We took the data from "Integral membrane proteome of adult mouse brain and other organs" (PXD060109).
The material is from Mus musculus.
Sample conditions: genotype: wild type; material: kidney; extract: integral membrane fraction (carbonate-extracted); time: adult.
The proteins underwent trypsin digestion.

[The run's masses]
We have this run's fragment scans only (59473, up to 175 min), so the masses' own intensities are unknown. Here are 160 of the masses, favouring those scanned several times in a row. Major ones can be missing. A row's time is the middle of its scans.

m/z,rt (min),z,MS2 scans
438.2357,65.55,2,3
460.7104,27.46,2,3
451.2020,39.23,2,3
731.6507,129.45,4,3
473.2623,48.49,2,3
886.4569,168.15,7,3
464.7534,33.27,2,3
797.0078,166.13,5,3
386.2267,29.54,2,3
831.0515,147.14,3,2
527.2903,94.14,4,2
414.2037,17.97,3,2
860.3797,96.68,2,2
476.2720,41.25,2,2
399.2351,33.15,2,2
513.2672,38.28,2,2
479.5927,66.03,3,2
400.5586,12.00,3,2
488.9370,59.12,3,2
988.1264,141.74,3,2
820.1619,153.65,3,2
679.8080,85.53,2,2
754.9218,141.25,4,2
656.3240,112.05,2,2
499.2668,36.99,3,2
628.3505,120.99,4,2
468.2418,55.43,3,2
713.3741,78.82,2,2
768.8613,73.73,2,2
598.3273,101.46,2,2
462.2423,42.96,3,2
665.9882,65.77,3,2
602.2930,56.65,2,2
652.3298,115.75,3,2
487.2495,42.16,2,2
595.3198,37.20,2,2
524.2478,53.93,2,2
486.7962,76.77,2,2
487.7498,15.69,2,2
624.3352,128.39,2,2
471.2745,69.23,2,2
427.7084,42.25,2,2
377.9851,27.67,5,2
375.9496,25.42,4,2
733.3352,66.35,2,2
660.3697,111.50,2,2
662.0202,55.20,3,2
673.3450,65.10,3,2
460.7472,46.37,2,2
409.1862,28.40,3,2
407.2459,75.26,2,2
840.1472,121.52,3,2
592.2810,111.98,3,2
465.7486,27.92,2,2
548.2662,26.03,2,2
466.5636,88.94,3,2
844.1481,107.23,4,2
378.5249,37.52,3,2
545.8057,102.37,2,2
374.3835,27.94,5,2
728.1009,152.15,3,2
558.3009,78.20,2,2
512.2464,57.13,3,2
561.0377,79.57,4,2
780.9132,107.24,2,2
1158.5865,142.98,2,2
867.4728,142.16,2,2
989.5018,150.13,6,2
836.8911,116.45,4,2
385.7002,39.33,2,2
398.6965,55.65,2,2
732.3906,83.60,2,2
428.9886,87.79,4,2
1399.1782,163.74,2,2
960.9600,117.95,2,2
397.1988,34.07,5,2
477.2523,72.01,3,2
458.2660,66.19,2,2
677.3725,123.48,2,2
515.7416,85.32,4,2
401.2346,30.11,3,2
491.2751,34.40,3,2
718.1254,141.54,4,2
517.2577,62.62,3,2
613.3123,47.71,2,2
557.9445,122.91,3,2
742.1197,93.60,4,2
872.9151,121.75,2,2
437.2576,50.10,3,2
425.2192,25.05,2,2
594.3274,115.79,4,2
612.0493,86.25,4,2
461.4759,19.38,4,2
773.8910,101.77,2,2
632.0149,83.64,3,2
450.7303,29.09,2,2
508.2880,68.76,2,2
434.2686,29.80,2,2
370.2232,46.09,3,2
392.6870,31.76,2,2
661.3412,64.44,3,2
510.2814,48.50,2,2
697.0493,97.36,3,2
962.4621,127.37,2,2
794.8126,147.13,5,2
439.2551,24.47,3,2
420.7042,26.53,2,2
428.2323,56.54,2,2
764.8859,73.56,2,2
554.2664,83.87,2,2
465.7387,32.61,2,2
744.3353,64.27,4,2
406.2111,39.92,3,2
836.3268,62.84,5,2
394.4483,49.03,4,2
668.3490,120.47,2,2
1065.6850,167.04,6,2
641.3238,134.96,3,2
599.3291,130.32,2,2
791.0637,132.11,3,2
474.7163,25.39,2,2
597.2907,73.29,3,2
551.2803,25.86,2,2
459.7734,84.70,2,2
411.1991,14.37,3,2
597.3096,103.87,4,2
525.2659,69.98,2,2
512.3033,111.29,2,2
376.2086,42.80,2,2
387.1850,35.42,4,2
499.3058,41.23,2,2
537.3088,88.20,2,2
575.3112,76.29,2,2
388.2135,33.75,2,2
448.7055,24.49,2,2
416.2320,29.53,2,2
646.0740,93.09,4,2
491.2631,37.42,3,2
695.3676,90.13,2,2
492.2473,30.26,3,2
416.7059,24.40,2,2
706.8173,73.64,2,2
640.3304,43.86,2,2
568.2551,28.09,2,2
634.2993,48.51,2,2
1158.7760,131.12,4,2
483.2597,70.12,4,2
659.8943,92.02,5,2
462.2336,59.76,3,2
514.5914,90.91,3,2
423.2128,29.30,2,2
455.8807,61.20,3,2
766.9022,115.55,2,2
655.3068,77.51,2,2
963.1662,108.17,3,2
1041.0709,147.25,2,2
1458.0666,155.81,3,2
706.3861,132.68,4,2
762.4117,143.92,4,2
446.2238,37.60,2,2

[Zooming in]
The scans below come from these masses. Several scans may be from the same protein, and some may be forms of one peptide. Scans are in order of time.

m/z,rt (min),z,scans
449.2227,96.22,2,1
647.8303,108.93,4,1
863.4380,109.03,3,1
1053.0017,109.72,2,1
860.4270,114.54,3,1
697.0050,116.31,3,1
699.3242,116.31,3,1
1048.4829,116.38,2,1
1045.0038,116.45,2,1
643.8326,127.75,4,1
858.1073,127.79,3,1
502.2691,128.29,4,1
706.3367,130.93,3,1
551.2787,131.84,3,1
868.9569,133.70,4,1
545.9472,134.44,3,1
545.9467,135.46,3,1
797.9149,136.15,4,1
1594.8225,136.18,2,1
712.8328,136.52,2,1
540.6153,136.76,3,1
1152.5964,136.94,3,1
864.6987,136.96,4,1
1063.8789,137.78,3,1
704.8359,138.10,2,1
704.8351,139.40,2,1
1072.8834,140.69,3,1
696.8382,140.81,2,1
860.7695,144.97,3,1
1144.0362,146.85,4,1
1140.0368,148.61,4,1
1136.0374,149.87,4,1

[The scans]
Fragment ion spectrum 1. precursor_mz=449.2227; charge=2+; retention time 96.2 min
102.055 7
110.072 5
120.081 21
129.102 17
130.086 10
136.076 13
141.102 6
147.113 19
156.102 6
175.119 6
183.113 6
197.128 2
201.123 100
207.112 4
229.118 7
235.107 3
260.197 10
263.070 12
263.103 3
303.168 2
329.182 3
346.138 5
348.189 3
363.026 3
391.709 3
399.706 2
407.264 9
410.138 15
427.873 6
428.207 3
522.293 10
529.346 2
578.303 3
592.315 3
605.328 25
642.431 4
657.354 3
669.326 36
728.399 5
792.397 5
Possible identities: {"DIM[Oxidation]DFLK": "99%"}
From: UDP-glucuronosyltransferase 3A2 (Ugt3a2, Q8JZZ0)
Peak assignments:
201.123  a2+
669.326  y5+
605.328  y5-CH4SO+
120.081  imm(F)
147.113  y1+
129.102  y1-H2O+
410.138  int. M[Oxidation]DF
263.070  int. M[Oxidation]D
522.293  y4+
130.086  y1-NH3+
260.197  y2+
407.264  y3+
229.118  b2+
263.103  int. DF
235.107  int. DF-CO
391.709  y6++

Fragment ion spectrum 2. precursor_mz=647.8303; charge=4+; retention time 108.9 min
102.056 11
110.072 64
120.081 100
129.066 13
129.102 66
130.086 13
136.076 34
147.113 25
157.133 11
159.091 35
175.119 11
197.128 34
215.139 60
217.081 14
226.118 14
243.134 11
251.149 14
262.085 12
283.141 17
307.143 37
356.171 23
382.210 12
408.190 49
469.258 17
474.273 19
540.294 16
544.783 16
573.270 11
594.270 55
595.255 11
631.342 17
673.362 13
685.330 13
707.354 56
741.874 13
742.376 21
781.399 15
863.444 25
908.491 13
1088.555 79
Possible identities: {"EIIKEM[Oxidation]NSAFAHLPQGVLWTC[Carbamidomethyl]K": "90%"}
From: UDP-glucuronosyltransferase 3A2 (Ugt3a2, Q8JZZ0) (or a close relative)
Peak assignments:
120.081  imm(F)
1088.555  y9+
129.102  y1-H2O+
110.072  imm(H)
215.139  a2+
707.354  y5+
594.270  y4+
408.190  y3+
307.143  y2+
159.091  imm(W)
863.444  y7+
147.113  y1+
356.171  int. FAH
742.376  b6-H2O+
283.141  int. PQG
469.258  int. FAHL
544.783  y9++
251.149  int. HL
226.118  int. PQ
685.330  b12-H2O++
130.086  y1-NH3+
741.874  b13-H2O++
262.085  int. M[Oxidation]N
382.210  int. PQGV
243.134  b2+
102.056  a1+

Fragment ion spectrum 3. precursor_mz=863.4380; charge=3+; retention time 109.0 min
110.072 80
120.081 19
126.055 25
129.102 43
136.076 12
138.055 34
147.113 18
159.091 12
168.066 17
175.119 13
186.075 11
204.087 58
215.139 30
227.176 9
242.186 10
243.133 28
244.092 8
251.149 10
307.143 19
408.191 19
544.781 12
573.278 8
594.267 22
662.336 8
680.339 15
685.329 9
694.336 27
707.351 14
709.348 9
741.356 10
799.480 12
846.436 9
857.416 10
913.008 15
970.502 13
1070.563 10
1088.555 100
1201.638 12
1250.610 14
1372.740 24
Same neutral mass as scan 2, in a different charge state and at about the same time. The peaks in common include scan 2's b2+, y1+, y2+, y3+, y4+, y5+, y9+ and y9++.
Possible identities: {"EIIKEM[Oxidation]NSAFAHLPQGVLWTC[Carbamidomethyl]K": "90%"}
From: UDP-glucuronosyltransferase 3A2 (Ugt3a2, Q8JZZ0) (or a close relative)
Peak assignments:
1088.555  y9+
110.072  imm(H)
129.102  y1-H2O+
215.139  a2+
243.133  b2+
694.336  b12++
594.267  y4+
408.191  y3+
120.081  imm(F)
307.143  y2+
147.113  y1+
1250.610  b11+
707.351  y5+
1201.638  y10+
159.091  imm(W)
544.781  y9++
251.149  int. HL
242.186  int. IK
227.176  int. II
685.329  b12-H2O++

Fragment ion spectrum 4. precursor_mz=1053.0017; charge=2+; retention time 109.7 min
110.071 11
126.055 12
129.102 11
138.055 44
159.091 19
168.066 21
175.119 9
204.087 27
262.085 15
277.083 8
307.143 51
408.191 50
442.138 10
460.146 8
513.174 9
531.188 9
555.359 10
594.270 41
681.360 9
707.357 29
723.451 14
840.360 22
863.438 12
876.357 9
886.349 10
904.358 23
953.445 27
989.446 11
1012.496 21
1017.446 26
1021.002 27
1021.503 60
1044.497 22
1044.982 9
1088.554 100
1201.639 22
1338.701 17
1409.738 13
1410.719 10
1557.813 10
Against scan 2, this peptide measures about 483.30 Da lighter. Recurring here: that scan's y2+, y3+, y4+, y5+, y7+ and y9+.
Possible identities: {"EM[Oxidation]NSAFAHLPQGVLWTC[Carbamidomethyl]K": "99%"}
From: UDP-glucuronosyltransferase 3A2 (Ugt3a2, Q8JZZ0) (or a close relative)
Peak assignments:
1088.554  y9+
1021.503  precursor-CH4SO++ iso1
307.143  y2+
408.191  y3+
594.270  y4+
707.357  y5+
1021.002  precursor-CH4SO++
953.445  b9-CH4SO+
1017.446  b9+
904.358  b8+
840.360  b8-CH4SO+
1044.497  precursor-NH3++
1201.639  y10+
159.091  imm(W)
1338.701  y11+
262.085  int. M[Oxidation]N
1409.738  y12+
863.438  y7+
110.071  imm(H)
129.102  y1-H2O+
989.446  a9+
886.349  b8-H2O+
531.188  b5-H2O+
277.083  b2+
460.146  b4-H2O+

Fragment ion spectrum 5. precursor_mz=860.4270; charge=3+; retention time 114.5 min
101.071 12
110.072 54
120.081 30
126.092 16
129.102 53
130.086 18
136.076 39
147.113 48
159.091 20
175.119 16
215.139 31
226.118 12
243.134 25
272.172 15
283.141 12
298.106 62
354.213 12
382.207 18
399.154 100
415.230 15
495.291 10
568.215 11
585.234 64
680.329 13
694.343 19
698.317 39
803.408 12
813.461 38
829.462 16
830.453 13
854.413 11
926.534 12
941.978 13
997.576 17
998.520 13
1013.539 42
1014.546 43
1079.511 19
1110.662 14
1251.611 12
Possible identities: {"EIIKEM[Oxidation]NSAFAHLPQGVLWTC[Trioxidation]K": "35%", "other": "65%"}
From: UDP-glucuronosyltransferase 3A2 (Ugt3a2, Q8JZZ0) (or a close relative), if the peptide is right
Peak assignments:
399.154  y3+
585.234  y4+
298.106  y2+
110.072  imm(H)
129.102  y1-H2O+
147.113  y1+
698.317  y5+
215.139  a2+
120.081  imm(F)
243.134  b2+
159.091  imm(W)
1079.511  y9+
694.343  b12++
130.086  y1-NH3+
382.207  int. PQGV
283.141  int. PQG
101.071  imm(Q)
226.118  int. PQ
854.413  y7+
495.291  int. PQGVL

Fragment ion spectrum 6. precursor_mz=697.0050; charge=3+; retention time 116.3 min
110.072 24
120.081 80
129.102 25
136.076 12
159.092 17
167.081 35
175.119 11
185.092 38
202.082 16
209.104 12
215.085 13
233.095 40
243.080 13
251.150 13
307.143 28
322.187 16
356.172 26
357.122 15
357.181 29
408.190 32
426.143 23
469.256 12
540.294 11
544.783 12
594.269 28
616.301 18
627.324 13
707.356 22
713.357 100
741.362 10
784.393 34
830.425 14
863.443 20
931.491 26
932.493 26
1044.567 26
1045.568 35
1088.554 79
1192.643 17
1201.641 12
Against scan 4, this peptide measures about 16.00 Da lighter. Recurring here: scan 4's y2+, y3+, y4+, y5+, y7+, y9+ and y10+.
Possible identities: {"EMNSAFAHLPQGVLWTC[Carbamidomethyl]K": "90%"}
From: UDP-glucuronosyltransferase 3A2 (Ugt3a2, Q8JZZ0) (or a close relative)
Peak assignments:
120.081  imm(F)
1088.554  y9+
233.095  a2+
408.190  y3+
594.269  y4+
307.143  y2+
356.172  int. FAH
129.102  y1-H2O+
110.072  imm(H)
707.356  y5+
863.443  y7+
159.092  imm(W)
322.187  int. AHL
357.122  b3-H2O+
243.080  b2-H2O+
251.150  int. HL
1201.641  y10+
209.104  int. AH
544.783  y9++
469.256  int. FAHL
Probably mixed in: NSDLKPYIIFIAPPSQER (3+, m/z 696.71): y1+ 175.119, b2+ 202.082, y5+ 616.301, y6+ 713.357, y7+ 784.393, b8+ 931.491, b9+ 1044.567

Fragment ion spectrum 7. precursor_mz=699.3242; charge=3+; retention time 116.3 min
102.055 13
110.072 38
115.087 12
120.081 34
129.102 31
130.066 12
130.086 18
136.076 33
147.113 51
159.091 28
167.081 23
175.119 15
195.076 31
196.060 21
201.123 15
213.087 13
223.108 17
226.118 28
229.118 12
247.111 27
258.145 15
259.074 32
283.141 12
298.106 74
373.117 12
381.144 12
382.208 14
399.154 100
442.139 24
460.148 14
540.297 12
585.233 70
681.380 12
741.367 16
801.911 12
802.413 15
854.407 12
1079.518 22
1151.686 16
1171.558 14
Possible identities: {"EM[Oxidation]NSAFAHLPQGVLWTC[Trioxidation]K": "40%", "other": "60%"}
From: UDP-glucuronosyltransferase 3A2 (Ugt3a2, Q8JZZ0) (or a close relative), if the peptide is right
Peak assignments:
399.154  y3+
298.106  y2+
585.233  y4+
147.113  y1+
110.072  imm(H)
120.081  imm(F)
259.074  b2-H2O+
129.102  y1-H2O+
226.118  int. PQ
159.091  imm(W)
1079.518  y9+
130.086  y1-NH3+
382.208  int. PQGV
460.148  b4-H2O+
102.055  a1+
213.087  b2-CH4SO+
283.141  int. PQG
373.117  b3-H2O+
381.144  y3-H2O+
854.407  y7+

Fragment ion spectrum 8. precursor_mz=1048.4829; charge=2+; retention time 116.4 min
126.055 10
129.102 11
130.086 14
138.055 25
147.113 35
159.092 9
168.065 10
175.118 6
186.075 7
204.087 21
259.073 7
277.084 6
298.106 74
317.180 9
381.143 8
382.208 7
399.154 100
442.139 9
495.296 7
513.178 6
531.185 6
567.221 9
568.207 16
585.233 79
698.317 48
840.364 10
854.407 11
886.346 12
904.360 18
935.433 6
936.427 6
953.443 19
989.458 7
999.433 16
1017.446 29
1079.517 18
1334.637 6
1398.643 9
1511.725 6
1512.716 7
Relative to scan 4, this peptide measures about 9.04 Da lighter. Recurring here: scan 4's b2+, b8+ and b9+. Shifted by that mass: scan 4's y2+ to 298.106, y3+ to 399.154, y4+ to 585.233, y5+ to 698.317, y7+ to 854.407.
Possible identities: {"EM[Oxidation]NSAFAHLPQGVLWTC[Trioxidation]K": "90%"}
From: UDP-glucuronosyltransferase 3A2 (Ugt3a2, Q8JZZ0) (or a close relative)
Peak assignments:
399.154  y3+
585.233  y4+
298.106  y2+
698.317  y5+
147.113  y1+
1017.446  b9+
953.443  b9-CH4SO+
904.360  b8+
1079.517  y9+
999.433  b9-H2O+
568.207  y4-NH3+
130.086  y1-NH3+
886.346  b8-H2O+
854.407  y7+
129.102  y1-H2O+
840.364  b8-CH4SO+
567.221  y4-H2O+
159.092  imm(W)
1398.643  b13+
381.143  y3-H2O+
1512.716  b14+ iso1
495.296  int. PQGVL
382.208  int. PQGV
259.073  b2-H2O+
1511.725  b14+
531.185  b5-H2O+
277.084  b2+

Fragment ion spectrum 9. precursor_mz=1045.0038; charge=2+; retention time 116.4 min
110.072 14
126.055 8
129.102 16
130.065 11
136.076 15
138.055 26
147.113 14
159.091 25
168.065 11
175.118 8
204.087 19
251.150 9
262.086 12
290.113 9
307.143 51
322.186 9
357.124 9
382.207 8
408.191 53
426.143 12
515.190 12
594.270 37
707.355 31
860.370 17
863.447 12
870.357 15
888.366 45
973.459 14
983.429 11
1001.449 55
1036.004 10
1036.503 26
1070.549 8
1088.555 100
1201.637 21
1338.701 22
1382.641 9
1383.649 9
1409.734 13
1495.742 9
The same neutral mass as scan 6, at another charge and at about the same time. Recurring here: scan 6's y2+, y3+, y4+, y5+, y7+, y9+ and y10+.
Possible identities: {"EMNSAFAHLPQGVLWTC[Carbamidomethyl]K": "99%"}
From: UDP-glucuronosyltransferase 3A2 (Ugt3a2, Q8JZZ0) (or a close relative)
Peak assignments:
1088.555  y9+
1001.449  b9+
408.191  y3+
307.143  y2+
888.366  b8+
594.270  y4+
707.355  y5+
159.091  imm(W)
1338.701  y11+
1201.637  y10+
860.370  a8+
129.102  y1-H2O+
870.357  b8-H2O+
110.072  imm(H)
973.459  a9+
147.113  y1+
1409.734  y12+
262.086  int. TC[Carbamidomethyl]
863.447  y7+
515.190  b5-H2O+
1036.004  precursor-H2O++
1383.649  b13+ iso1
1382.641  b13+
290.113  y2-NH3+
357.124  b3-H2O+
1495.742  b14+
251.150  int. HL
322.186  int. AHL
382.207  int. PQGV
1070.549  y9-H2O+

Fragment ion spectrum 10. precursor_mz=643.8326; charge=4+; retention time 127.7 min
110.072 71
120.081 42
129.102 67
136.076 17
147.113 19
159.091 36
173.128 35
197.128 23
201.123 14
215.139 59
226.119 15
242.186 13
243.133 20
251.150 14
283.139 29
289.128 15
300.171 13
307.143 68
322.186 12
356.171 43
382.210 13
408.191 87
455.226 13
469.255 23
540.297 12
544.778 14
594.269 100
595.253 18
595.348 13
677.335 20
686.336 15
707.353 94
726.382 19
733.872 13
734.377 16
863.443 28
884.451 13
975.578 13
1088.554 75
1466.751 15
Relative to scan 2, the neutral mass is about 15.99 Da lighter. The peaks in common include scan 2's y1+, y2+, y3+, y4+, y5+, y7+, y9+ and y9++.
Possible identities: {"EIIKEMNSAFAHLPQGVLWTC[Carbamidomethyl]K": "90%"}
From: UDP-glucuronosyltransferase 3A2 (Ugt3a2, Q8JZZ0) (or a close relative)
Peak assignments:
594.269  y4+
707.353  y5+
408.191  y3+
1088.554  y9+
110.072  imm(H)
307.143  y2+
129.102  y1-H2O+
215.139  a2+
356.171  int. FAH
120.081  imm(F)
159.091  imm(W)
283.139  int. PQG
863.443  y7+
469.255  int. FAHL
243.133  b2+
677.335  b12-H2O++
147.113  y1+
726.382  b6-H2O+
734.377  b13-H2O++ iso1
289.128  y4-NH3++
226.119  int. PQ
686.336  b12++
1466.751  b13-H2O+
544.778  y9++
251.150  int. HL
382.210  int. PQGV
300.171  int. LW
595.348  b5-H2O+
733.872  b13-H2O++
242.186  int. IK
322.186  int. AHL

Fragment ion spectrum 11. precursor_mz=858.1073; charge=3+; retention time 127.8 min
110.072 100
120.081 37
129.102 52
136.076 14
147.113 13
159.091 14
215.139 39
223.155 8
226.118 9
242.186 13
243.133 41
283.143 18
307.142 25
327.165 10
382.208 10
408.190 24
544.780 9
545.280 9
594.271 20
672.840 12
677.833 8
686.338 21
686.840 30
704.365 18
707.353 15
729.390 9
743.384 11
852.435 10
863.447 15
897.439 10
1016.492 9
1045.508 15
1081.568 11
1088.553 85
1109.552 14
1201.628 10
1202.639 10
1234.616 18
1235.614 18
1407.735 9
Same neutral mass as scan 10, in a different charge state and at about the same time. Recurring here: that scan's y1+, y2+, y3+, y4+, y5+, y7+, y9+ and y9++.
Possible identities: {"EIIKEMNSAFAHLPQGVLWTC[Carbamidomethyl]K": "99%"}
From: UDP-glucuronosyltransferase 3A2 (Ugt3a2, Q8JZZ0) (or a close relative)
Peak assignments:
110.072  imm(H)
1088.553  y9+
129.102  y1-H2O+
243.133  b2+
215.139  a2+
120.081  imm(F)
686.840  b12++ iso1
307.142  y2+
408.190  y3+
686.338  b12++
594.271  y4+
1235.614  b11+ iso1
1234.616  b11+
707.353  y5+
863.447  y7+
159.091  imm(W)
242.186  int. IK
147.113  y1+
852.435  precursor-NH3+++
1202.639  y10+ iso1
1201.628  y10+
382.208  int. PQGV
226.118  int. PQ
545.280  y9++ iso1
544.780  y9++

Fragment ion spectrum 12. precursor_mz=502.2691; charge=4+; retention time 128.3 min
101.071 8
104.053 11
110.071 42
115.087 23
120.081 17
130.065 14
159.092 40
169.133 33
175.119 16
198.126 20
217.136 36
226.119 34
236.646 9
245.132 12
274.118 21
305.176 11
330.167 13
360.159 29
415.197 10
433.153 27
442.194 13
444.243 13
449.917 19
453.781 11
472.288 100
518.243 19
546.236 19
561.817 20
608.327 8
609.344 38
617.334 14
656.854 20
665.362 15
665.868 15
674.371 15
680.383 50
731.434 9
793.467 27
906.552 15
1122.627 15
Possible identities: {"IMDWLPQTDLLAHPSIR": "99%"}
From: UDP-glucuronosyltransferase 3A2 (Ugt3a2, Q8JZZ0)
Peak assignments:
472.288  y4+
680.383  y6+
110.071  imm(H)
159.092  imm(W)
609.344  y5+
217.136  a2+
226.119  int. PQ
360.159  b3+
793.467  y7+
433.153  int. MDW
198.126  int. PQ-CO
561.817  y10++
518.243  a4+
546.236  b4+
449.917  y12+++
175.119  y1+
1122.627  y10+
665.868  y12-H2O++ iso1
906.552  y8+
665.362  y12-H2O++
674.371  y12++
617.334  y11-NH3++
442.194  int. PQTD
330.167  int. TDL
245.132  b2+
305.176  y5++
453.781  y8++
104.053  imm(M)
415.197  int. DWL
236.646  y4++
101.071  imm(Q)

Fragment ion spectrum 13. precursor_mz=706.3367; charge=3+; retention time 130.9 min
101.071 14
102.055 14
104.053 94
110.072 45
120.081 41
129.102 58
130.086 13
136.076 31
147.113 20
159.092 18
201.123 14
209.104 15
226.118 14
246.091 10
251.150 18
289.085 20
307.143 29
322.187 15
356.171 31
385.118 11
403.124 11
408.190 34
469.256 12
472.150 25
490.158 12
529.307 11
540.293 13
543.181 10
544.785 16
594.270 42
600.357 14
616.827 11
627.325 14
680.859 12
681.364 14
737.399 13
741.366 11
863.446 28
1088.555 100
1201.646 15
Against scan 6, the neutral mass is about 28.00 Da heavier. The peaks in common include scan 6's y2+, y3+, y4+, y7+, y9+, y9++ and y10+.
Possible identities: {"[Formyl]-EMNSAFAHLPQGVLWTC[Carbamidomethyl]K": "85%", "other": "15%"}
From: UDP-glucuronosyltransferase 3A2 (Ugt3a2, Q8JZZ0) (or a close relative)
Peak assignments:
1088.555  y9+
104.053  imm(M)
129.102  y1-H2O+
110.072  imm(H)
594.270  y4+
120.081  imm(F)
408.190  y3+
356.171  int. FAH
307.143  y2+
863.446  y7+
472.150  b4-H2O+
147.113  y1+
289.085  b2+
159.092  imm(W)
251.150  int. HL
544.785  y9++
209.104  int. AH
322.187  int. AHL
1201.646  y10+
101.071  imm(Q)
226.118  int. PQ
102.055  imm(E)
130.086  y1-NH3+
469.256  int. FAHL
490.158  b4+
403.124  b3+
385.118  b3-H2O+
543.181  b5-H2O+
246.091  int. MN

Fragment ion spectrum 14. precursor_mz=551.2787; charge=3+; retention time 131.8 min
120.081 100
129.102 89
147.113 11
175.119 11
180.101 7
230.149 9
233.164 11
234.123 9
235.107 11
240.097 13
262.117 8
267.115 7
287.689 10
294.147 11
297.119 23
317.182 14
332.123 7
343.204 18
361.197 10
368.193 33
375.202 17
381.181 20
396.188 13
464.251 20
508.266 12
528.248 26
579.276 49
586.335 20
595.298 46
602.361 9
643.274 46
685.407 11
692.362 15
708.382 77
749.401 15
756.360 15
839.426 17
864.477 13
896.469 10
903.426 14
Possible identities: {"VKNFLM[Oxidation]FLDFSM[Oxidation]K": "99%"}
From: UDP-glucuronosyltransferase 3A2 (Ugt3a2, Q8JZZ0)
Peak assignments:
120.081  imm(F)
129.102  y1-H2O+
579.276  y5-CH4SO+
643.274  y5+
528.248  y4+
381.181  y3+
464.251  y4-CH4SO+
839.426  y7-CH4SO+
375.202  b6++
749.401  b6+
756.360  y6+
692.362  y6-CH4SO+
317.182  y3-CH4SO+
903.426  y7+
294.147  y2+
147.113  y1+
896.469  b7+
602.361  b5+
230.149  y2-CH4SO+

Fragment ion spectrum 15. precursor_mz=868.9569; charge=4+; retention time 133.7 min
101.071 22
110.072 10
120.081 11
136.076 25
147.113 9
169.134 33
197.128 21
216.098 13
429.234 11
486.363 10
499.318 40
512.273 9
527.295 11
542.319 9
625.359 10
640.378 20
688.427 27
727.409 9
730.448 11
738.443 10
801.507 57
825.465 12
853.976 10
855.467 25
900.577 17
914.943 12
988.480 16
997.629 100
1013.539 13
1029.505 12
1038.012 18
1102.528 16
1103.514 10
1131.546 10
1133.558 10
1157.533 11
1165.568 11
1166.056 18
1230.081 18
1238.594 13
Possible identities: {"QREILSQYDSTIQEHFVEGSQPVLSDLLLK": "99%"}
From: UDP-glucuronosyltransferase 3A2 (Ugt3a2, Q8JZZ0)
Peak assignments:
997.629  y9+
801.507  y7+
499.318  y9++
169.134  int. PV-CO
688.427  y6+
855.467  b7+
136.076  imm(Y)
101.071  a1+
197.128  int. PV
640.378  b5+
1166.056  b20-NH3++
1038.012  b17++
1230.081  b21-NH3++
900.577  y8+
988.480  b16++
1102.528  b18++
1238.594  b21++
216.098  int. SQ
1029.505  b17-NH3++
914.943  b15++
527.295  b4+
120.081  imm(F)
429.234  int. LSDL
1133.558  b9+
625.359  int. PVLSDL
110.072  imm(H)
486.363  y4+
512.273  int. PVLSD
147.113  y1+
727.409  b6+

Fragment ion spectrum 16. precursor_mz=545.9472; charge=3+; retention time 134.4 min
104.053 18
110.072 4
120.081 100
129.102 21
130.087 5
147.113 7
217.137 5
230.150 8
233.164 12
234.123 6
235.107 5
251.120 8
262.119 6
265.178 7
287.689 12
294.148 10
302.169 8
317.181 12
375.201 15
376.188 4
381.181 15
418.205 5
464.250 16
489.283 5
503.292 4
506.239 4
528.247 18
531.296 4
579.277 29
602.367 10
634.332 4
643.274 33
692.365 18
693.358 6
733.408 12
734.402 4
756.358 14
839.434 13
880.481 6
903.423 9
Compared with scan 14, the neutral mass is about 15.99 Da lighter. Shared peaks include scan 14's b5+, y1+, y2+, y3+, y4+, y5+, y6+ and y7+. Moved by the same mass: scan 14's b6+ to 733.408, b7+ to 880.481.
Possible identities: {"VKNFLMFLDFSM[Oxidation]K": "99%"}
From: UDP-glucuronosyltransferase 3A2 (Ugt3a2, Q8JZZ0)
Peak assignments:
120.081  imm(F)
643.274  y5+
579.277  y5-CH4SO+
129.102  y1-H2O+
104.053  imm(M)
528.247  y4+
692.365  y6-CH4SO+
464.250  y4-CH4SO+
381.181  y3+
375.201  int. NFL
756.358  y6+
839.434  y7-CH4SO+
317.181  y3-CH4SO+
733.408  b6+
602.367  b5+
294.148  y2+
903.423  y7+
230.150  y2-CH4SO+
147.113  y1+
262.119  int. NF
234.123  int. NF-CO
880.481  b7+
235.107  int. FS
130.087  y1-NH3+
489.283  b4+
376.188  int. FLD
506.239  int. NFLM

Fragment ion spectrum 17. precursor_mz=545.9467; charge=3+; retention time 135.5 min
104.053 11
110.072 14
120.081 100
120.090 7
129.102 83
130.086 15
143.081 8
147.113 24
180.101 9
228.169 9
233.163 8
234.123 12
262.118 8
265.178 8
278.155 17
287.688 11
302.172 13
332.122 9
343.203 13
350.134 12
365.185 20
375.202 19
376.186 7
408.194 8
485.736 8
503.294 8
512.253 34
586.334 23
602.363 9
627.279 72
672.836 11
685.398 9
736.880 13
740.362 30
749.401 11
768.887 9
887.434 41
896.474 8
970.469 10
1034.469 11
Against scan 14, the neutral mass is about 16.00 Da lighter. The peaks in common include scan 14's b5+, b6+, b6++, b7+ and y1+. Shifted by that mass: scan 14's y2+ to 278.155, y3+ to 365.185, y4+ to 512.253, y5+ to 627.279, y6+ to 740.362.
Possible identities: {"VKNFLM[Oxidation]FLDFSMK": "99%"}
From: UDP-glucuronosyltransferase 3A2 (Ugt3a2, Q8JZZ0)
Peak assignments:
120.081  imm(F)
129.102  y1-H2O+
627.279  y5+
887.434  y7+
512.253  y4+
740.362  y6+
147.113  y1+
365.185  y3+
375.202  b6++
278.155  y2+
130.086  y1-NH3+
736.880  y12-CH4SO++
234.123  int. NF-CO
350.134  int. DFS
749.401  b6+
104.053  imm(M)
1034.469  y8+
970.469  y8-CH4SO+
332.122  int. DFS-H2O
685.398  b6-CH4SO+
228.169  b2+
602.363  b5+
768.887  y12++
408.194  int. FLM[Oxidation]
503.294  int. KNFL
896.474  b7+
262.118  int. NF
376.186  int. FLD

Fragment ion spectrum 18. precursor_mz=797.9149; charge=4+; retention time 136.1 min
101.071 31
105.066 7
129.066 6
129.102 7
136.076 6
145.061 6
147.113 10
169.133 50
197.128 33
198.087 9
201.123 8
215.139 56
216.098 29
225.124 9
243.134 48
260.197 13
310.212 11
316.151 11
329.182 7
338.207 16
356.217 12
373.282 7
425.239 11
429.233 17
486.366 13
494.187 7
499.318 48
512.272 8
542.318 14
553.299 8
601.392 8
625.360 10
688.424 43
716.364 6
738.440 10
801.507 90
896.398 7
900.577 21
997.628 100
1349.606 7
Against scan 15, this peptide measures about 284.17 Da lighter. Recurring here: scan 15's y1+, y4+, y6+, y7+, y8+, y9+ and y9++. Shifted by that mass: that scan's b4+ to 243.134 (b2+ here), b5+ to 356.217 (b3+ here).
Possible identities: {"EILSQYDSTIQEHFVEGSQPVLSDLLLK": "90%"}
From: UDP-glucuronosyltransferase 3A2 (Ugt3a2, Q8JZZ0)
Peak assignments:
997.628  y9+
801.507  y7+
215.139  a2+
169.133  int. PV-CO
499.318  y9++
243.134  b2+
688.424  y6+
197.128  int. PV
101.071  imm(Q)
216.098  int. SQ
900.577  y8+
429.233  int. LSDL
338.207  b3-H2O+
486.366  y4+
260.197  y2+
356.217  b3+
316.151  int. LSD
310.212  int. PVL
425.239  b4-H2O+
147.113  y1+
625.360  int. PVLSDL
225.124  b2-H2O+
198.087  int. SQ-H2O
201.123  int. LS
512.272  int. PVLSD
553.299  b5-H2O+
601.392  y5+
494.187  int. SQYD
329.182  int. LSQ
129.102  y1-H2O+
373.282  y3+
716.364  b6-H2O+
145.061  int. GS
136.076  imm(Y)

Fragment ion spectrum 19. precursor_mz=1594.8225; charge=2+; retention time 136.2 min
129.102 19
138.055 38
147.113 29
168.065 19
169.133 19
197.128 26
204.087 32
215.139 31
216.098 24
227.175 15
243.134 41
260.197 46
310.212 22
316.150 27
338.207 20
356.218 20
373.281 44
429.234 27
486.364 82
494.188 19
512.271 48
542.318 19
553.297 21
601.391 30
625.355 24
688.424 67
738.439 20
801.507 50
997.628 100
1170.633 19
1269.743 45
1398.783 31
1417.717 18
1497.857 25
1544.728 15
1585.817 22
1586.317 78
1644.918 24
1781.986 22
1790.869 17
The same neutral mass as scan 18, in a different charge state and at about the same time. The peaks in common include scan 18's y1+, y2+, y3+, y4+, y5+, y6+, y7+ and y9+.
Possible identities: {"EILSQYDSTIQEHFVEGSQPVLSDLLLK": "99%"}
From: UDP-glucuronosyltransferase 3A2 (Ugt3a2, Q8JZZ0)
Peak assignments:
997.628  y9+
486.364  y4+
1586.317  precursor-NH3++
688.424  y6+
801.507  y7+
512.271  int. PVLSD
260.197  y2+
1269.743  y12+
373.281  y3+
243.134  b2+
215.139  a2+
1398.783  y13+
601.391  y5+
147.113  y1+
316.150  int. LSD
429.234  int. LSDL
197.128  int. PV
1497.857  y14+
625.355  int. PVLSDL
216.098  int. SQ
1644.918  y15+
1585.817  precursor-H2O++
1781.986  y16+
310.212  int. PVL
553.297  b5-H2O+
356.218  b3+
338.207  b3-H2O+
1170.633  y21++
129.102  y1-H2O+
169.133  int. PV-CO
494.188  int. SQYD
1790.869  b15+
227.175  int. IL
1544.728  b13+

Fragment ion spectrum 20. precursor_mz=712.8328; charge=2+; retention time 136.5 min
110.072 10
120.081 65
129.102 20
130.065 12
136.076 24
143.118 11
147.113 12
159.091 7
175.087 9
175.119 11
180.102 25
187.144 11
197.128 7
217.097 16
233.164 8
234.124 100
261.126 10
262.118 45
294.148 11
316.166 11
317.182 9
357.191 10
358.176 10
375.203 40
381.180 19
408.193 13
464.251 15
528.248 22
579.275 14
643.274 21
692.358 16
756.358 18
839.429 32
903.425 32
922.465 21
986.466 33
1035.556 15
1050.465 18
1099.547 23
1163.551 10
Compared with scan 16, this peptide measures about 211.17 Da lighter. Shared peaks include scan 16's y1+, y2+, y3+, y4+, y5+, y6+ and y7+.
Possible identities: {"NFLM[Oxidation]FLDFSM[Oxidation]K": "99%"}
From: UDP-glucuronosyltransferase 3A2 (Ugt3a2, Q8JZZ0)
Peak assignments:
234.124  a2+
120.081  imm(F)
262.118  b2+
375.203  b3+
986.466  y8-CH4SO+
839.429  y7-CH4SO+
903.425  y7+
1099.547  y9-CH4SO+
528.248  y4+
643.274  y5+
129.102  y1-H2O+
381.180  y3+
756.358  y6+
1050.465  y8+
692.358  y6-CH4SO+
464.251  y4-CH4SO+
579.275  y5-CH4SO+
408.193  int. FLM[Oxidation]
147.113  y1+
294.148  y2+
357.191  b3-H2O+
1163.551  y9+
261.126  int. LM[Oxidation]
358.176  b3-NH3+
317.182  y3-CH4SO+

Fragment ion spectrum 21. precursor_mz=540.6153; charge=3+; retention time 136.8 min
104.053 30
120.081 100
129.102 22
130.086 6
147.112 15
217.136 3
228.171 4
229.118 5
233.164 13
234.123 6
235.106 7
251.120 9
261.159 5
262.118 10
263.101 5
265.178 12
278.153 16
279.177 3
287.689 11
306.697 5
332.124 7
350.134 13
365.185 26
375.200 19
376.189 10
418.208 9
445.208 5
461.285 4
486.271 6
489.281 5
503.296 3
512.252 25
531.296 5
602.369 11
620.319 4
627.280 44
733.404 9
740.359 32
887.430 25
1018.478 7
Relative to scan 17, the neutral mass is about 15.99 Da lighter. Recurring here: scan 17's b5+, y1+, y2+, y3+, y4+, y5+, y6+ and y7+. Shifted by that mass: scan 17's b6+ to 733.404, y8+ to 1018.478.
Possible identities: {"VKNFLMFLDFSMK": "99%"}
From: UDP-glucuronosyltransferase 3A2 (Ugt3a2, Q8JZZ0)
Peak assignments:
120.081  imm(F)
627.280  y5+
740.359  y6+
104.053  imm(M)
365.185  y3+
512.252  y4+
887.430  y7+
129.102  y1-H2O+
375.200  int. NFL
278.153  y2+
147.112  y1+
233.164  int. FL-CO
350.134  int. DFS
602.369  b5+
262.118  int. NF
376.189  int. FLD
733.404  b6+
332.124  int. DFS-H2O
1018.478  y8+
235.106  int. FS
234.123  int. NF-CO
130.086  y1-NH3+
261.159  int. FL
229.118  int. LD
489.281  b4+
263.101  int. DF
228.171  b2+
461.285  a4+
503.296  int. KNFL

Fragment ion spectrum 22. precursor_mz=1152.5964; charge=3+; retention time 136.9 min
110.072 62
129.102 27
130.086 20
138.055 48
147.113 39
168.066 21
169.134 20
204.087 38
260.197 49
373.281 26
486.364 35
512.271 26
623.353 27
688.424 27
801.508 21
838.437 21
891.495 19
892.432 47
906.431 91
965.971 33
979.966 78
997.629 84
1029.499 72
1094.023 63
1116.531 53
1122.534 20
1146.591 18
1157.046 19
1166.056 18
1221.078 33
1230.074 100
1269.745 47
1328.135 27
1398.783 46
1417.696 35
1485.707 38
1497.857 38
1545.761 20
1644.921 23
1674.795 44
Relative to scan 15, this peptide measures about 17.03 Da lighter. Recurring here: that scan's y1+, y4+, y6+, y7+ and y9+. Shifted by that mass, divided by the ion's charge: that scan's b5+ to 623.353, b7+ to 838.437, b9+ to 1116.531, b15++ to 906.431, b16++ to 979.966.
Possible identities: {"[Gln->pyro-Glu]-QREILSQYDSTIQEHFVEGSQPVLSDLLLK": "99%"}
From: UDP-glucuronosyltransferase 3A2 (Ugt3a2, Q8JZZ0)
Peak assignments:
1230.074  b21++
906.431  b15++
997.629  y9+
979.966  b16++
1029.499  b17++
1094.023  b18++
110.072  imm(H)
1116.531  b9+
260.197  y2+
1269.745  y12+
1398.783  y13+
1674.795  b14+
147.113  y1+
1497.857  y14+
1485.707  b26++
486.364  y4+
1417.696  b12+
1221.078  b21-H2O++
1328.135  b23++
688.424  y6+
623.353  b5+
129.102  y1-H2O+
512.271  int. PVLSD
373.281  y3+
1644.921  y15+
801.508  y7+
838.437  b7+
1545.761  b13+
130.086  y1-NH3+
1122.534  b19++
891.495  y16++
1157.046  b20-H2O++
1166.056  b20++
1146.591  precursor-H2O+++

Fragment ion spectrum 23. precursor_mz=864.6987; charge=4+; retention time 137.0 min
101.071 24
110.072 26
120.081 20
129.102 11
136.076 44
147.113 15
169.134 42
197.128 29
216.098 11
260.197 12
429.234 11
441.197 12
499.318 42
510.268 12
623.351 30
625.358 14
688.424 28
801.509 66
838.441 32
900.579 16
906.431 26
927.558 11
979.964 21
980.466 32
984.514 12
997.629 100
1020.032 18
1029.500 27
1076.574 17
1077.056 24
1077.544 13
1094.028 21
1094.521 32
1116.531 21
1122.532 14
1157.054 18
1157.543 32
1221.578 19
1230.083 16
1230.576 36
The same neutral mass as scan 22, in a different charge state and at about the same time. Shared peaks include that scan's b18++, b19++, b21++, y1+, y2+, y6+, y7+ and y9+.
Possible identities: {"[Gln->pyro-Glu]-QREILSQYDSTIQEHFVEGSQPVLSDLLLK": "99%"}
From: UDP-glucuronosyltransferase 3A2 (Ugt3a2, Q8JZZ0)
Peak assignments:
997.629  y9+
801.509  y7+
136.076  imm(Y)
169.134  int. PV-CO
499.318  y9++
1230.576  b21++ iso1
980.466  b16++ iso1
838.441  b7+
1157.543  b20-NH3++
1094.521  b18++ iso1
623.351  b5+
197.128  int. PV
688.424  y6+
1029.500  b17++
906.431  b15++
110.072  imm(H)
101.071  imm(Q)
1116.531  b9+
979.964  b16++
1094.028  b18++
120.081  imm(F)
1230.083  b21++
900.579  y8+
147.113  y1+
625.358  int. PVLSDL
1122.532  b19++
260.197  y2+
510.268  b4+
429.234  int. LSDL
129.102  y1-H2O+
216.098  int. SQ

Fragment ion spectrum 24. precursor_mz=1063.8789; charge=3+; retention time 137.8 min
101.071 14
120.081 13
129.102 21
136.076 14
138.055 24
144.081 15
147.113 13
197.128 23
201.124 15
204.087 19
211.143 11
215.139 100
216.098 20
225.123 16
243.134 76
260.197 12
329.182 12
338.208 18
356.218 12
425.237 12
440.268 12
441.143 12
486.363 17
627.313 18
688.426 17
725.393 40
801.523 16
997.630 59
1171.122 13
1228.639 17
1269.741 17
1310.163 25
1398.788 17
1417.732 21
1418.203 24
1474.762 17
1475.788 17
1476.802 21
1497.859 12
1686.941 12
Compared with scan 18, this peptide measures about 0.98 Da heavier. The peaks in common include scan 18's b2+, b3+, y1+, y2+, y4+, y6+ and y9+.
Possible identities: {"EILSQYDSTIQ[Deamidated]EHFVEGSQPVLSDLLLK": "85%", "other": "15%"}
From: UDP-glucuronosyltransferase 3A2 (Ugt3a2, Q8JZZ0)
Peak assignments:
215.139  a2+
243.134  b2+
997.630  y9+
1310.163  y23++
197.128  int. PV
1417.732  y25++
129.102  y1-H2O+
216.098  int. SQ
338.208  b3-H2O+
688.426  y6+
1269.741  y12+
1228.639  y22++
486.363  y4+
1398.788  y13+
225.123  b2-H2O+
201.124  int. LS
101.071  imm(Q)
136.076  imm(Y)
1171.122  y21++
120.081  imm(F)
147.113  y1+
329.182  int. LSQ
356.218  b3+
1497.859  y14+
260.197  y2+
425.237  b4-H2O+

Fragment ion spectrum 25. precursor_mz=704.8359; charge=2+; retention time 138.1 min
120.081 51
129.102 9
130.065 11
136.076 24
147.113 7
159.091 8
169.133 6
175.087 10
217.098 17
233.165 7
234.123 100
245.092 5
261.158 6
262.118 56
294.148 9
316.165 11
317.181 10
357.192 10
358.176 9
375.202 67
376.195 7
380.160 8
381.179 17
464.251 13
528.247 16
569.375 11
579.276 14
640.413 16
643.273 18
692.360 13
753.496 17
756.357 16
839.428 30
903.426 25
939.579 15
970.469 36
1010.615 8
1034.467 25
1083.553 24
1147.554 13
Against scan 20, this peptide measures about 15.99 Da lighter. Shared peaks include scan 20's b3+, y1+, y2+, y3+, y4+, y5+, y6+ and y7+. Moved by the same mass: that scan's y8+ to 1034.467, y9+ to 1147.554.
Possible identities: {"NFLMFLDFSM[Oxidation]K": "99%"}
From: UDP-glucuronosyltransferase 3A2 (Ugt3a2, Q8JZZ0)
Peak assignments:
234.123  a2+
375.202  b3+
262.118  b2+
120.081  imm(F)
970.469  y8-CH4SO+
839.428  y7-CH4SO+
903.426  y7+
1034.467  y8+
1083.553  y9-CH4SO+
643.273  y5+
381.179  y3+
528.247  y4+
756.357  y6+
579.276  y5-CH4SO+
692.360  y6-CH4SO+
464.251  y4-CH4SO+
1147.554  y9+
317.181  y3-CH4SO+
357.192  b3-H2O+
129.102  y1-H2O+
358.176  b3-NH3+
294.148  y2+
147.113  y1+
233.165  int. FL-CO
261.158  int. FL
245.092  b2-NH3+

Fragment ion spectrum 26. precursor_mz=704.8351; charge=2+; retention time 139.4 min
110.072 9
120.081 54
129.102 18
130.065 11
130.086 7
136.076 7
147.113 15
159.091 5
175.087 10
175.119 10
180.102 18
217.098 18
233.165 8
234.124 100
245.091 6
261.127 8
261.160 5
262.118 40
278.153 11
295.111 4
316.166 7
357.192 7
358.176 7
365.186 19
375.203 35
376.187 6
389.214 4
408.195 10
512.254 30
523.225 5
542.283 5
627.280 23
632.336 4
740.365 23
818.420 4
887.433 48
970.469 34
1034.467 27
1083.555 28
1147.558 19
The same precursor as scan 25. A modification may sit on another residue here, which would move the fragments between the two sites. Shared peaks include scan 25's b2+, b3+, y1+, y8+ and y9+.
Possible identities: {"NFLM[Oxidation]FLDFSMK": "99%"}
From: UDP-glucuronosyltransferase 3A2 (Ugt3a2, Q8JZZ0)
Peak assignments:
234.124  a2+
120.081  imm(F)
887.433  y7+
262.118  b2+
375.203  b3+
970.469  y8-CH4SO+
512.254  y4+
1083.555  y9-CH4SO+
1034.467  y8+
740.365  y6+
627.280  y5+
365.186  y3+
1147.558  y9+
129.102  y1-H2O+
147.113  y1+
278.153  y2+
408.195  int. FLM[Oxidation]
233.165  int. FL-CO
261.127  y2-NH3+
358.176  b3-NH3+
357.192  b3-H2O+
130.086  y1-NH3+
245.091  b2-NH3+
376.187  int. FLD
261.160  int. FL
523.225  int. M[Oxidation]FLD
295.111  int. M[Oxidation]F

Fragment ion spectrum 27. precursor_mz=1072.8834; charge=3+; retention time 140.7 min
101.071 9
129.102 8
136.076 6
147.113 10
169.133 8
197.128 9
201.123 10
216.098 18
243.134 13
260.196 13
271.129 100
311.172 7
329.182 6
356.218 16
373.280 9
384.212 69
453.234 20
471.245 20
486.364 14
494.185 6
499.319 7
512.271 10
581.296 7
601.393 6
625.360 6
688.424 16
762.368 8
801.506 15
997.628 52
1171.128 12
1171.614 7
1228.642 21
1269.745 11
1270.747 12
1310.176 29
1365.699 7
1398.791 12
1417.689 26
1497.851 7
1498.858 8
Against scan 18, this peptide measures about 28.00 Da heavier. The peaks in common include that scan's y2+, y3+, y4+, y5+, y6+, y7+, y9+ and y9++. Shifted by that mass: scan 18's b2+ to 271.129, b3+ to 384.212.
Possible identities: {"[Formyl]-EILSQYDSTIQEHFVEGSQPVLSDLLLK": "90%"}
From: UDP-glucuronosyltransferase 3A2 (Ugt3a2, Q8JZZ0)
Peak assignments:
271.129  b2+
384.212  b3+
997.628  y9+
471.245  b4+
453.234  b4-H2O+
216.098  int. SQ
356.218  a3+
688.424  y6+
801.506  y7+
486.364  y4+
260.196  y2+
243.134  a2+
1398.791  y13+
1270.747  y12+ iso1
1269.745  y12+
512.271  int. PVLSD
147.113  y1+
201.123  int. LS
373.280  y3+
197.128  int. PV
101.071  imm(Q)
129.102  y1-H2O+
1498.858  y14+ iso1
762.368  b6+
169.133  int. PV-CO
499.319  y9++
581.296  b5-H2O+
1497.851  y14+
311.172  int. LSQ-H2O
136.076  imm(Y)
329.182  int. LSQ
601.393  y5+
494.185  int. SQYD

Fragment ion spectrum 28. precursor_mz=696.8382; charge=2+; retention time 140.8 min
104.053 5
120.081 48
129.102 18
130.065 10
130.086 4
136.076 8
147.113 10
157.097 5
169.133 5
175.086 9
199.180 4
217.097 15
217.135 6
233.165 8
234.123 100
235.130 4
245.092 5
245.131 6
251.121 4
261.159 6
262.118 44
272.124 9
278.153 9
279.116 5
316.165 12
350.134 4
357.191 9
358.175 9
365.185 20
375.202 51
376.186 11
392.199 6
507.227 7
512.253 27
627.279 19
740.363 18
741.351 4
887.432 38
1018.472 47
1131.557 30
Against scan 26, this peptide measures about 15.99 Da lighter. Recurring here: that scan's b3+, y1+, y2+, y3+, y4+, y5+, y6+ and y7+. Moved by the same mass: scan 26's y8+ to 1018.472, y9+ to 1131.557.
Possible identities: {"NFLMFLDFSMK": "99%"}
From: UDP-glucuronosyltransferase 3A2 (Ugt3a2, Q8JZZ0)
Peak assignments:
234.123  a2+
375.202  b3+
120.081  imm(F)
1018.472  y8+
262.118  b2+
887.432  y7+
1131.557  y9+
512.253  y4+
365.185  y3+
627.279  y5+
129.102  y1-H2O+
740.363  y6+
376.186  int. FLD
147.113  y1+
357.191  b3-H2O+
358.175  b3-NH3+
278.153  y2+
233.165  int. FL-CO
507.227  int. MFLD
392.199  int. FLM
217.135  int. LM-CO
261.159  int. FL
245.131  int. LM
104.053  imm(M)
279.116  int. MF
245.092  b2-NH3+
130.086  y1-NH3+
251.121  int. MF-CO
350.134  int. DFS

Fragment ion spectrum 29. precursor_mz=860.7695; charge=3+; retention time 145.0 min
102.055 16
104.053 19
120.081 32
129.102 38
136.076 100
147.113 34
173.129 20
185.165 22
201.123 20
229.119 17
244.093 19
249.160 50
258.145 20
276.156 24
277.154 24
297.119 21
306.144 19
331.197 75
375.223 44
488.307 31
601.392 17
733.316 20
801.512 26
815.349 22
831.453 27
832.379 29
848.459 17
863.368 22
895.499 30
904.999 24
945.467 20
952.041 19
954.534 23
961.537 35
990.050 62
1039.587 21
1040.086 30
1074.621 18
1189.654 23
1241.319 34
Possible identities: {"NENFDLVLLDSMDLC[Carbamidomethyl]SLLIVEK": "99%"}
From: UDP-glucuronosyltransferase 3A2 (Ugt3a2, Q8JZZ0)
Peak assignments:
375.223  y3+
129.102  y1-H2O+
961.537  y8+
147.113  y1+
120.081  imm(F)
488.307  y4+
832.379  b7+
801.512  y7+
276.156  y2+
1189.654  y10+
815.349  b7-NH3+
733.316  b6+
258.145  y2-H2O+
945.467  b8+
104.053  imm(M)
244.093  b2+
1074.621  y9+
601.392  y5+
102.055  imm(E)

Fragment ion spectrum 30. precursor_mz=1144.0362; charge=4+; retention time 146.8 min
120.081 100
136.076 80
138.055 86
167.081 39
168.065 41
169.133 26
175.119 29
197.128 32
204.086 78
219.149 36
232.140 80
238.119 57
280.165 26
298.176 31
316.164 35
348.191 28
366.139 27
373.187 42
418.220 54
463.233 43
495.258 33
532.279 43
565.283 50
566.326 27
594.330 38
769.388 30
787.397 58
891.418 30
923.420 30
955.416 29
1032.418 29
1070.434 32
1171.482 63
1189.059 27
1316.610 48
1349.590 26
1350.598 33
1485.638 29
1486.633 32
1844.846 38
Possible identities: {"FVSFLPFQFSYM[Oxidation]DFGLPSAPLSYAPVYGSGLTDQM[Oxidation]DFWGR": "90%"}
From: UDP-glucuronosyltransferase 3A2 (Ugt3a2, Q8JZZ0)
Peak assignments:
120.081  imm(F)
136.076  imm(Y)
232.140  y2+
1171.482  y9+
418.220  y3+
565.283  y4+
532.279  int. PLSYA
463.233  b4-H2O+
373.187  int. PFQ
594.330  b5+
1844.846  y16+
219.149  a2+
316.164  b3-H2O+
1070.434  y8+
1486.633  y13+ iso1
197.128  int. PV
298.176  int. LPS
1485.638  y13+
175.119  y1+
955.416  y7+
348.191  int. SFL
280.165  int. LPS-H2O
169.133  int. PV-CO

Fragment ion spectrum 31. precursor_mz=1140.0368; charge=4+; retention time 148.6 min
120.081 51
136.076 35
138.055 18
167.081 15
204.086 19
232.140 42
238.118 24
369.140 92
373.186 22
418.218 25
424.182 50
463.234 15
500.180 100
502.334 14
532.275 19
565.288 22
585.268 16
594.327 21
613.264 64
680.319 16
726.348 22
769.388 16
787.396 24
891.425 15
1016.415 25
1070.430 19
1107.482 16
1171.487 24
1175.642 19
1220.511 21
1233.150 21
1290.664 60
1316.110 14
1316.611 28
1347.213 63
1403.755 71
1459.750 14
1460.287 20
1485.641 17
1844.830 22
Against scan 30, this peptide measures about 16.00 Da lighter. Shared peaks include that scan's b5+, y2+, y3+, y4+, y8+, y9+, y13+ and y16+.
Possible identities: {"FVSFLPFQFSYMDFGLPSAPLSYAPVYGSGLTDQM[Oxidation]DFWGR": "90%"}
From: UDP-glucuronosyltransferase 3A2 (Ugt3a2, Q8JZZ0)
Peak assignments:
120.081  imm(F)
232.140  y2+
136.076  imm(Y)
1316.611  y24++ iso1
418.218  y3+
1171.487  y9+
373.186  int. PFQ
1844.830  y16+
565.288  y4+
594.327  b5+
532.275  int. PLSYA
1070.430  y8+
1485.641  y13+
680.319  y5+
1107.482  y9-CH4SO+
463.234  b4-H2O+
1316.110  y24++

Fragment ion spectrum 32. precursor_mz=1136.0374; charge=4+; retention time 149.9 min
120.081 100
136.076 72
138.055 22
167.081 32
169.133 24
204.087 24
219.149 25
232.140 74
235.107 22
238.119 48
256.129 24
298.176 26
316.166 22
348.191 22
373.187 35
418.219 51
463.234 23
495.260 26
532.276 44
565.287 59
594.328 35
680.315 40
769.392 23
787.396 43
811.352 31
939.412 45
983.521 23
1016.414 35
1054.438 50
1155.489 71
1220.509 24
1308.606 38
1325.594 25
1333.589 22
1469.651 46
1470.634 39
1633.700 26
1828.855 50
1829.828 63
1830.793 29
Compared with scan 31, this peptide measures about 16.00 Da lighter. The peaks in common include that scan's b5+, y2+, y3+, y4+ and y5+. Shifted by that mass: scan 31's y8+ to 1054.438, y9+ to 1155.489, y13+ to 1469.651.
Possible identities: {"FVSFLPFQFSYMDFGLPSAPLSYAPVYGSGLTDQMDFWGR": "90%"}
From: UDP-glucuronosyltransferase 3A2 (Ugt3a2, Q8JZZ0)
Peak assignments:
120.081  imm(F)
232.140  y2+
136.076  imm(Y)
1155.489  y9+
565.287  y4+
418.219  y3+
1054.438  y8+
238.119  int. PSA-H2O
1469.651  y13+
939.412  y7+
532.276  int. PLSYA
680.315  y5+
594.328  b5+
373.187  int. PFQ
811.352  y6+
298.176  int. LPS
219.149  a2+
1325.594  y11+
256.129  int. PSA
463.234  b4-H2O+
348.191  int. SFL
235.107  int. SF
316.166  b3-H2O+

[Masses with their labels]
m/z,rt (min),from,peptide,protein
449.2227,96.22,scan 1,DIM[Oxidation]DFLK,Ugt3a2
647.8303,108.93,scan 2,EIIKEM[Oxidation]NSAFAHLPQGVLWTC[Carbamidomethyl]K,Ugt3a2 (or a close relative)
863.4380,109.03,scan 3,EIIKEM[Oxidation]NSAFAHLPQGVLWTC[Carbamidomethyl]K,Ugt3a2 (or a close relative)
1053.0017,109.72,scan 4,EM[Oxidation]NSAFAHLPQGVLWTC[Carbamidomethyl]K,Ugt3a2 (or a close relative)
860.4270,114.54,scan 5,EIIKEM[Oxidation]NSAFAHLPQGVLWTC[Trioxidation]K (only a guess),"Ugt3a2 (or a close relative), if the peptide is right"
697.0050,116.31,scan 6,EMNSAFAHLPQGVLWTC[Carbamidomethyl]K,Ugt3a2 (or a close relative)
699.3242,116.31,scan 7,EM[Oxidation]NSAFAHLPQGVLWTC[Trioxidation]K (only a guess),"Ugt3a2 (or a close relative), if the peptide is right"
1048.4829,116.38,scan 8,EM[Oxidation]NSAFAHLPQGVLWTC[Trioxidation]K,Ugt3a2 (or a close relative)
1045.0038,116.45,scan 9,EMNSAFAHLPQGVLWTC[Carbamidomethyl]K,Ugt3a2 (or a close relative)
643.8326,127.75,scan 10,EIIKEMNSAFAHLPQGVLWTC[Carbamidomethyl]K,Ugt3a2 (or a close relative)
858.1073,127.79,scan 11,EIIKEMNSAFAHLPQGVLWTC[Carbamidomethyl]K,Ugt3a2 (or a close relative)
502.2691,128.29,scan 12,IMDWLPQTDLLAHPSIR,Ugt3a2
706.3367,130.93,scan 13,[Formyl]-EMNSAFAHLPQGVLWTC[Carbamidomethyl]K,Ugt3a2 (or a close relative)
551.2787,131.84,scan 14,VKNFLM[Oxidation]FLDFSM[Oxidation]K,Ugt3a2
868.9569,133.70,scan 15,QREILSQYDSTIQEHFVEGSQPVLSDLLLK,Ugt3a2
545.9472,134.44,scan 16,VKNFLMFLDFSM[Oxidation]K,Ugt3a2
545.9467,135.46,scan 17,VKNFLM[Oxidation]FLDFSMK,Ugt3a2
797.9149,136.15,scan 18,EILSQYDSTIQEHFVEGSQPVLSDLLLK,Ugt3a2
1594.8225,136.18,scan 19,EILSQYDSTIQEHFVEGSQPVLSDLLLK,Ugt3a2
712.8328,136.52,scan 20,NFLM[Oxidation]FLDFSM[Oxidation]K,Ugt3a2
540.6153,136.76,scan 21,VKNFLMFLDFSMK,Ugt3a2
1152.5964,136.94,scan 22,[Gln->pyro-Glu]-QREILSQYDSTIQEHFVEGSQPVLSDLLLK,Ugt3a2
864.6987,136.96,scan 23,[Gln->pyro-Glu]-QREILSQYDSTIQEHFVEGSQPVLSDLLLK,Ugt3a2
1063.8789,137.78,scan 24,EILSQYDSTIQ[Deamidated]EHFVEGSQPVLSDLLLK,Ugt3a2
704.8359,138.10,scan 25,NFLMFLDFSM[Oxidation]K,Ugt3a2
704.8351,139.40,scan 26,NFLM[Oxidation]FLDFSMK,Ugt3a2
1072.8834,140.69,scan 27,[Formyl]-EILSQYDSTIQEHFVEGSQPVLSDLLLK,Ugt3a2
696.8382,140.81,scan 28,NFLMFLDFSMK,Ugt3a2
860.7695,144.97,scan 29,NENFDLVLLDSMDLC[Carbamidomethyl]SLLIVEK,Ugt3a2
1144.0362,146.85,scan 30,FVSFLPFQFSYM[Oxidation]DFGLPSAPLSYAPVYGSGLTDQM[Oxidation]DFWGR,Ugt3a2
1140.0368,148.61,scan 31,FVSFLPFQFSYMDFGLPSAPLSYAPVYGSGLTDQM[Oxidation]DFWGR,Ugt3a2
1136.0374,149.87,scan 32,FVSFLPFQFSYMDFGLPSAPLSYAPVYGSGLTDQMDFWGR,Ugt3a2

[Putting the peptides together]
- Scans 1, 2, 3, 4, 6, 8, 9, 10, 11, 12, 13, 14, 15, 16, 17, 18, 19, 20, 21, 22, 23, 24, 25, 26, 27, 28, 29, 30, 31 and 32: 10 peptides of UDP-glucuronosyltransferase 3A2 (Ugt3a2, Q8JZZ0). These scans cover residues 128-156, 161-243, 311-332 and 348-364 of its 523 residues. 2 of the peptides could also come from a close relative. Scans 5 and 7 may belong here too.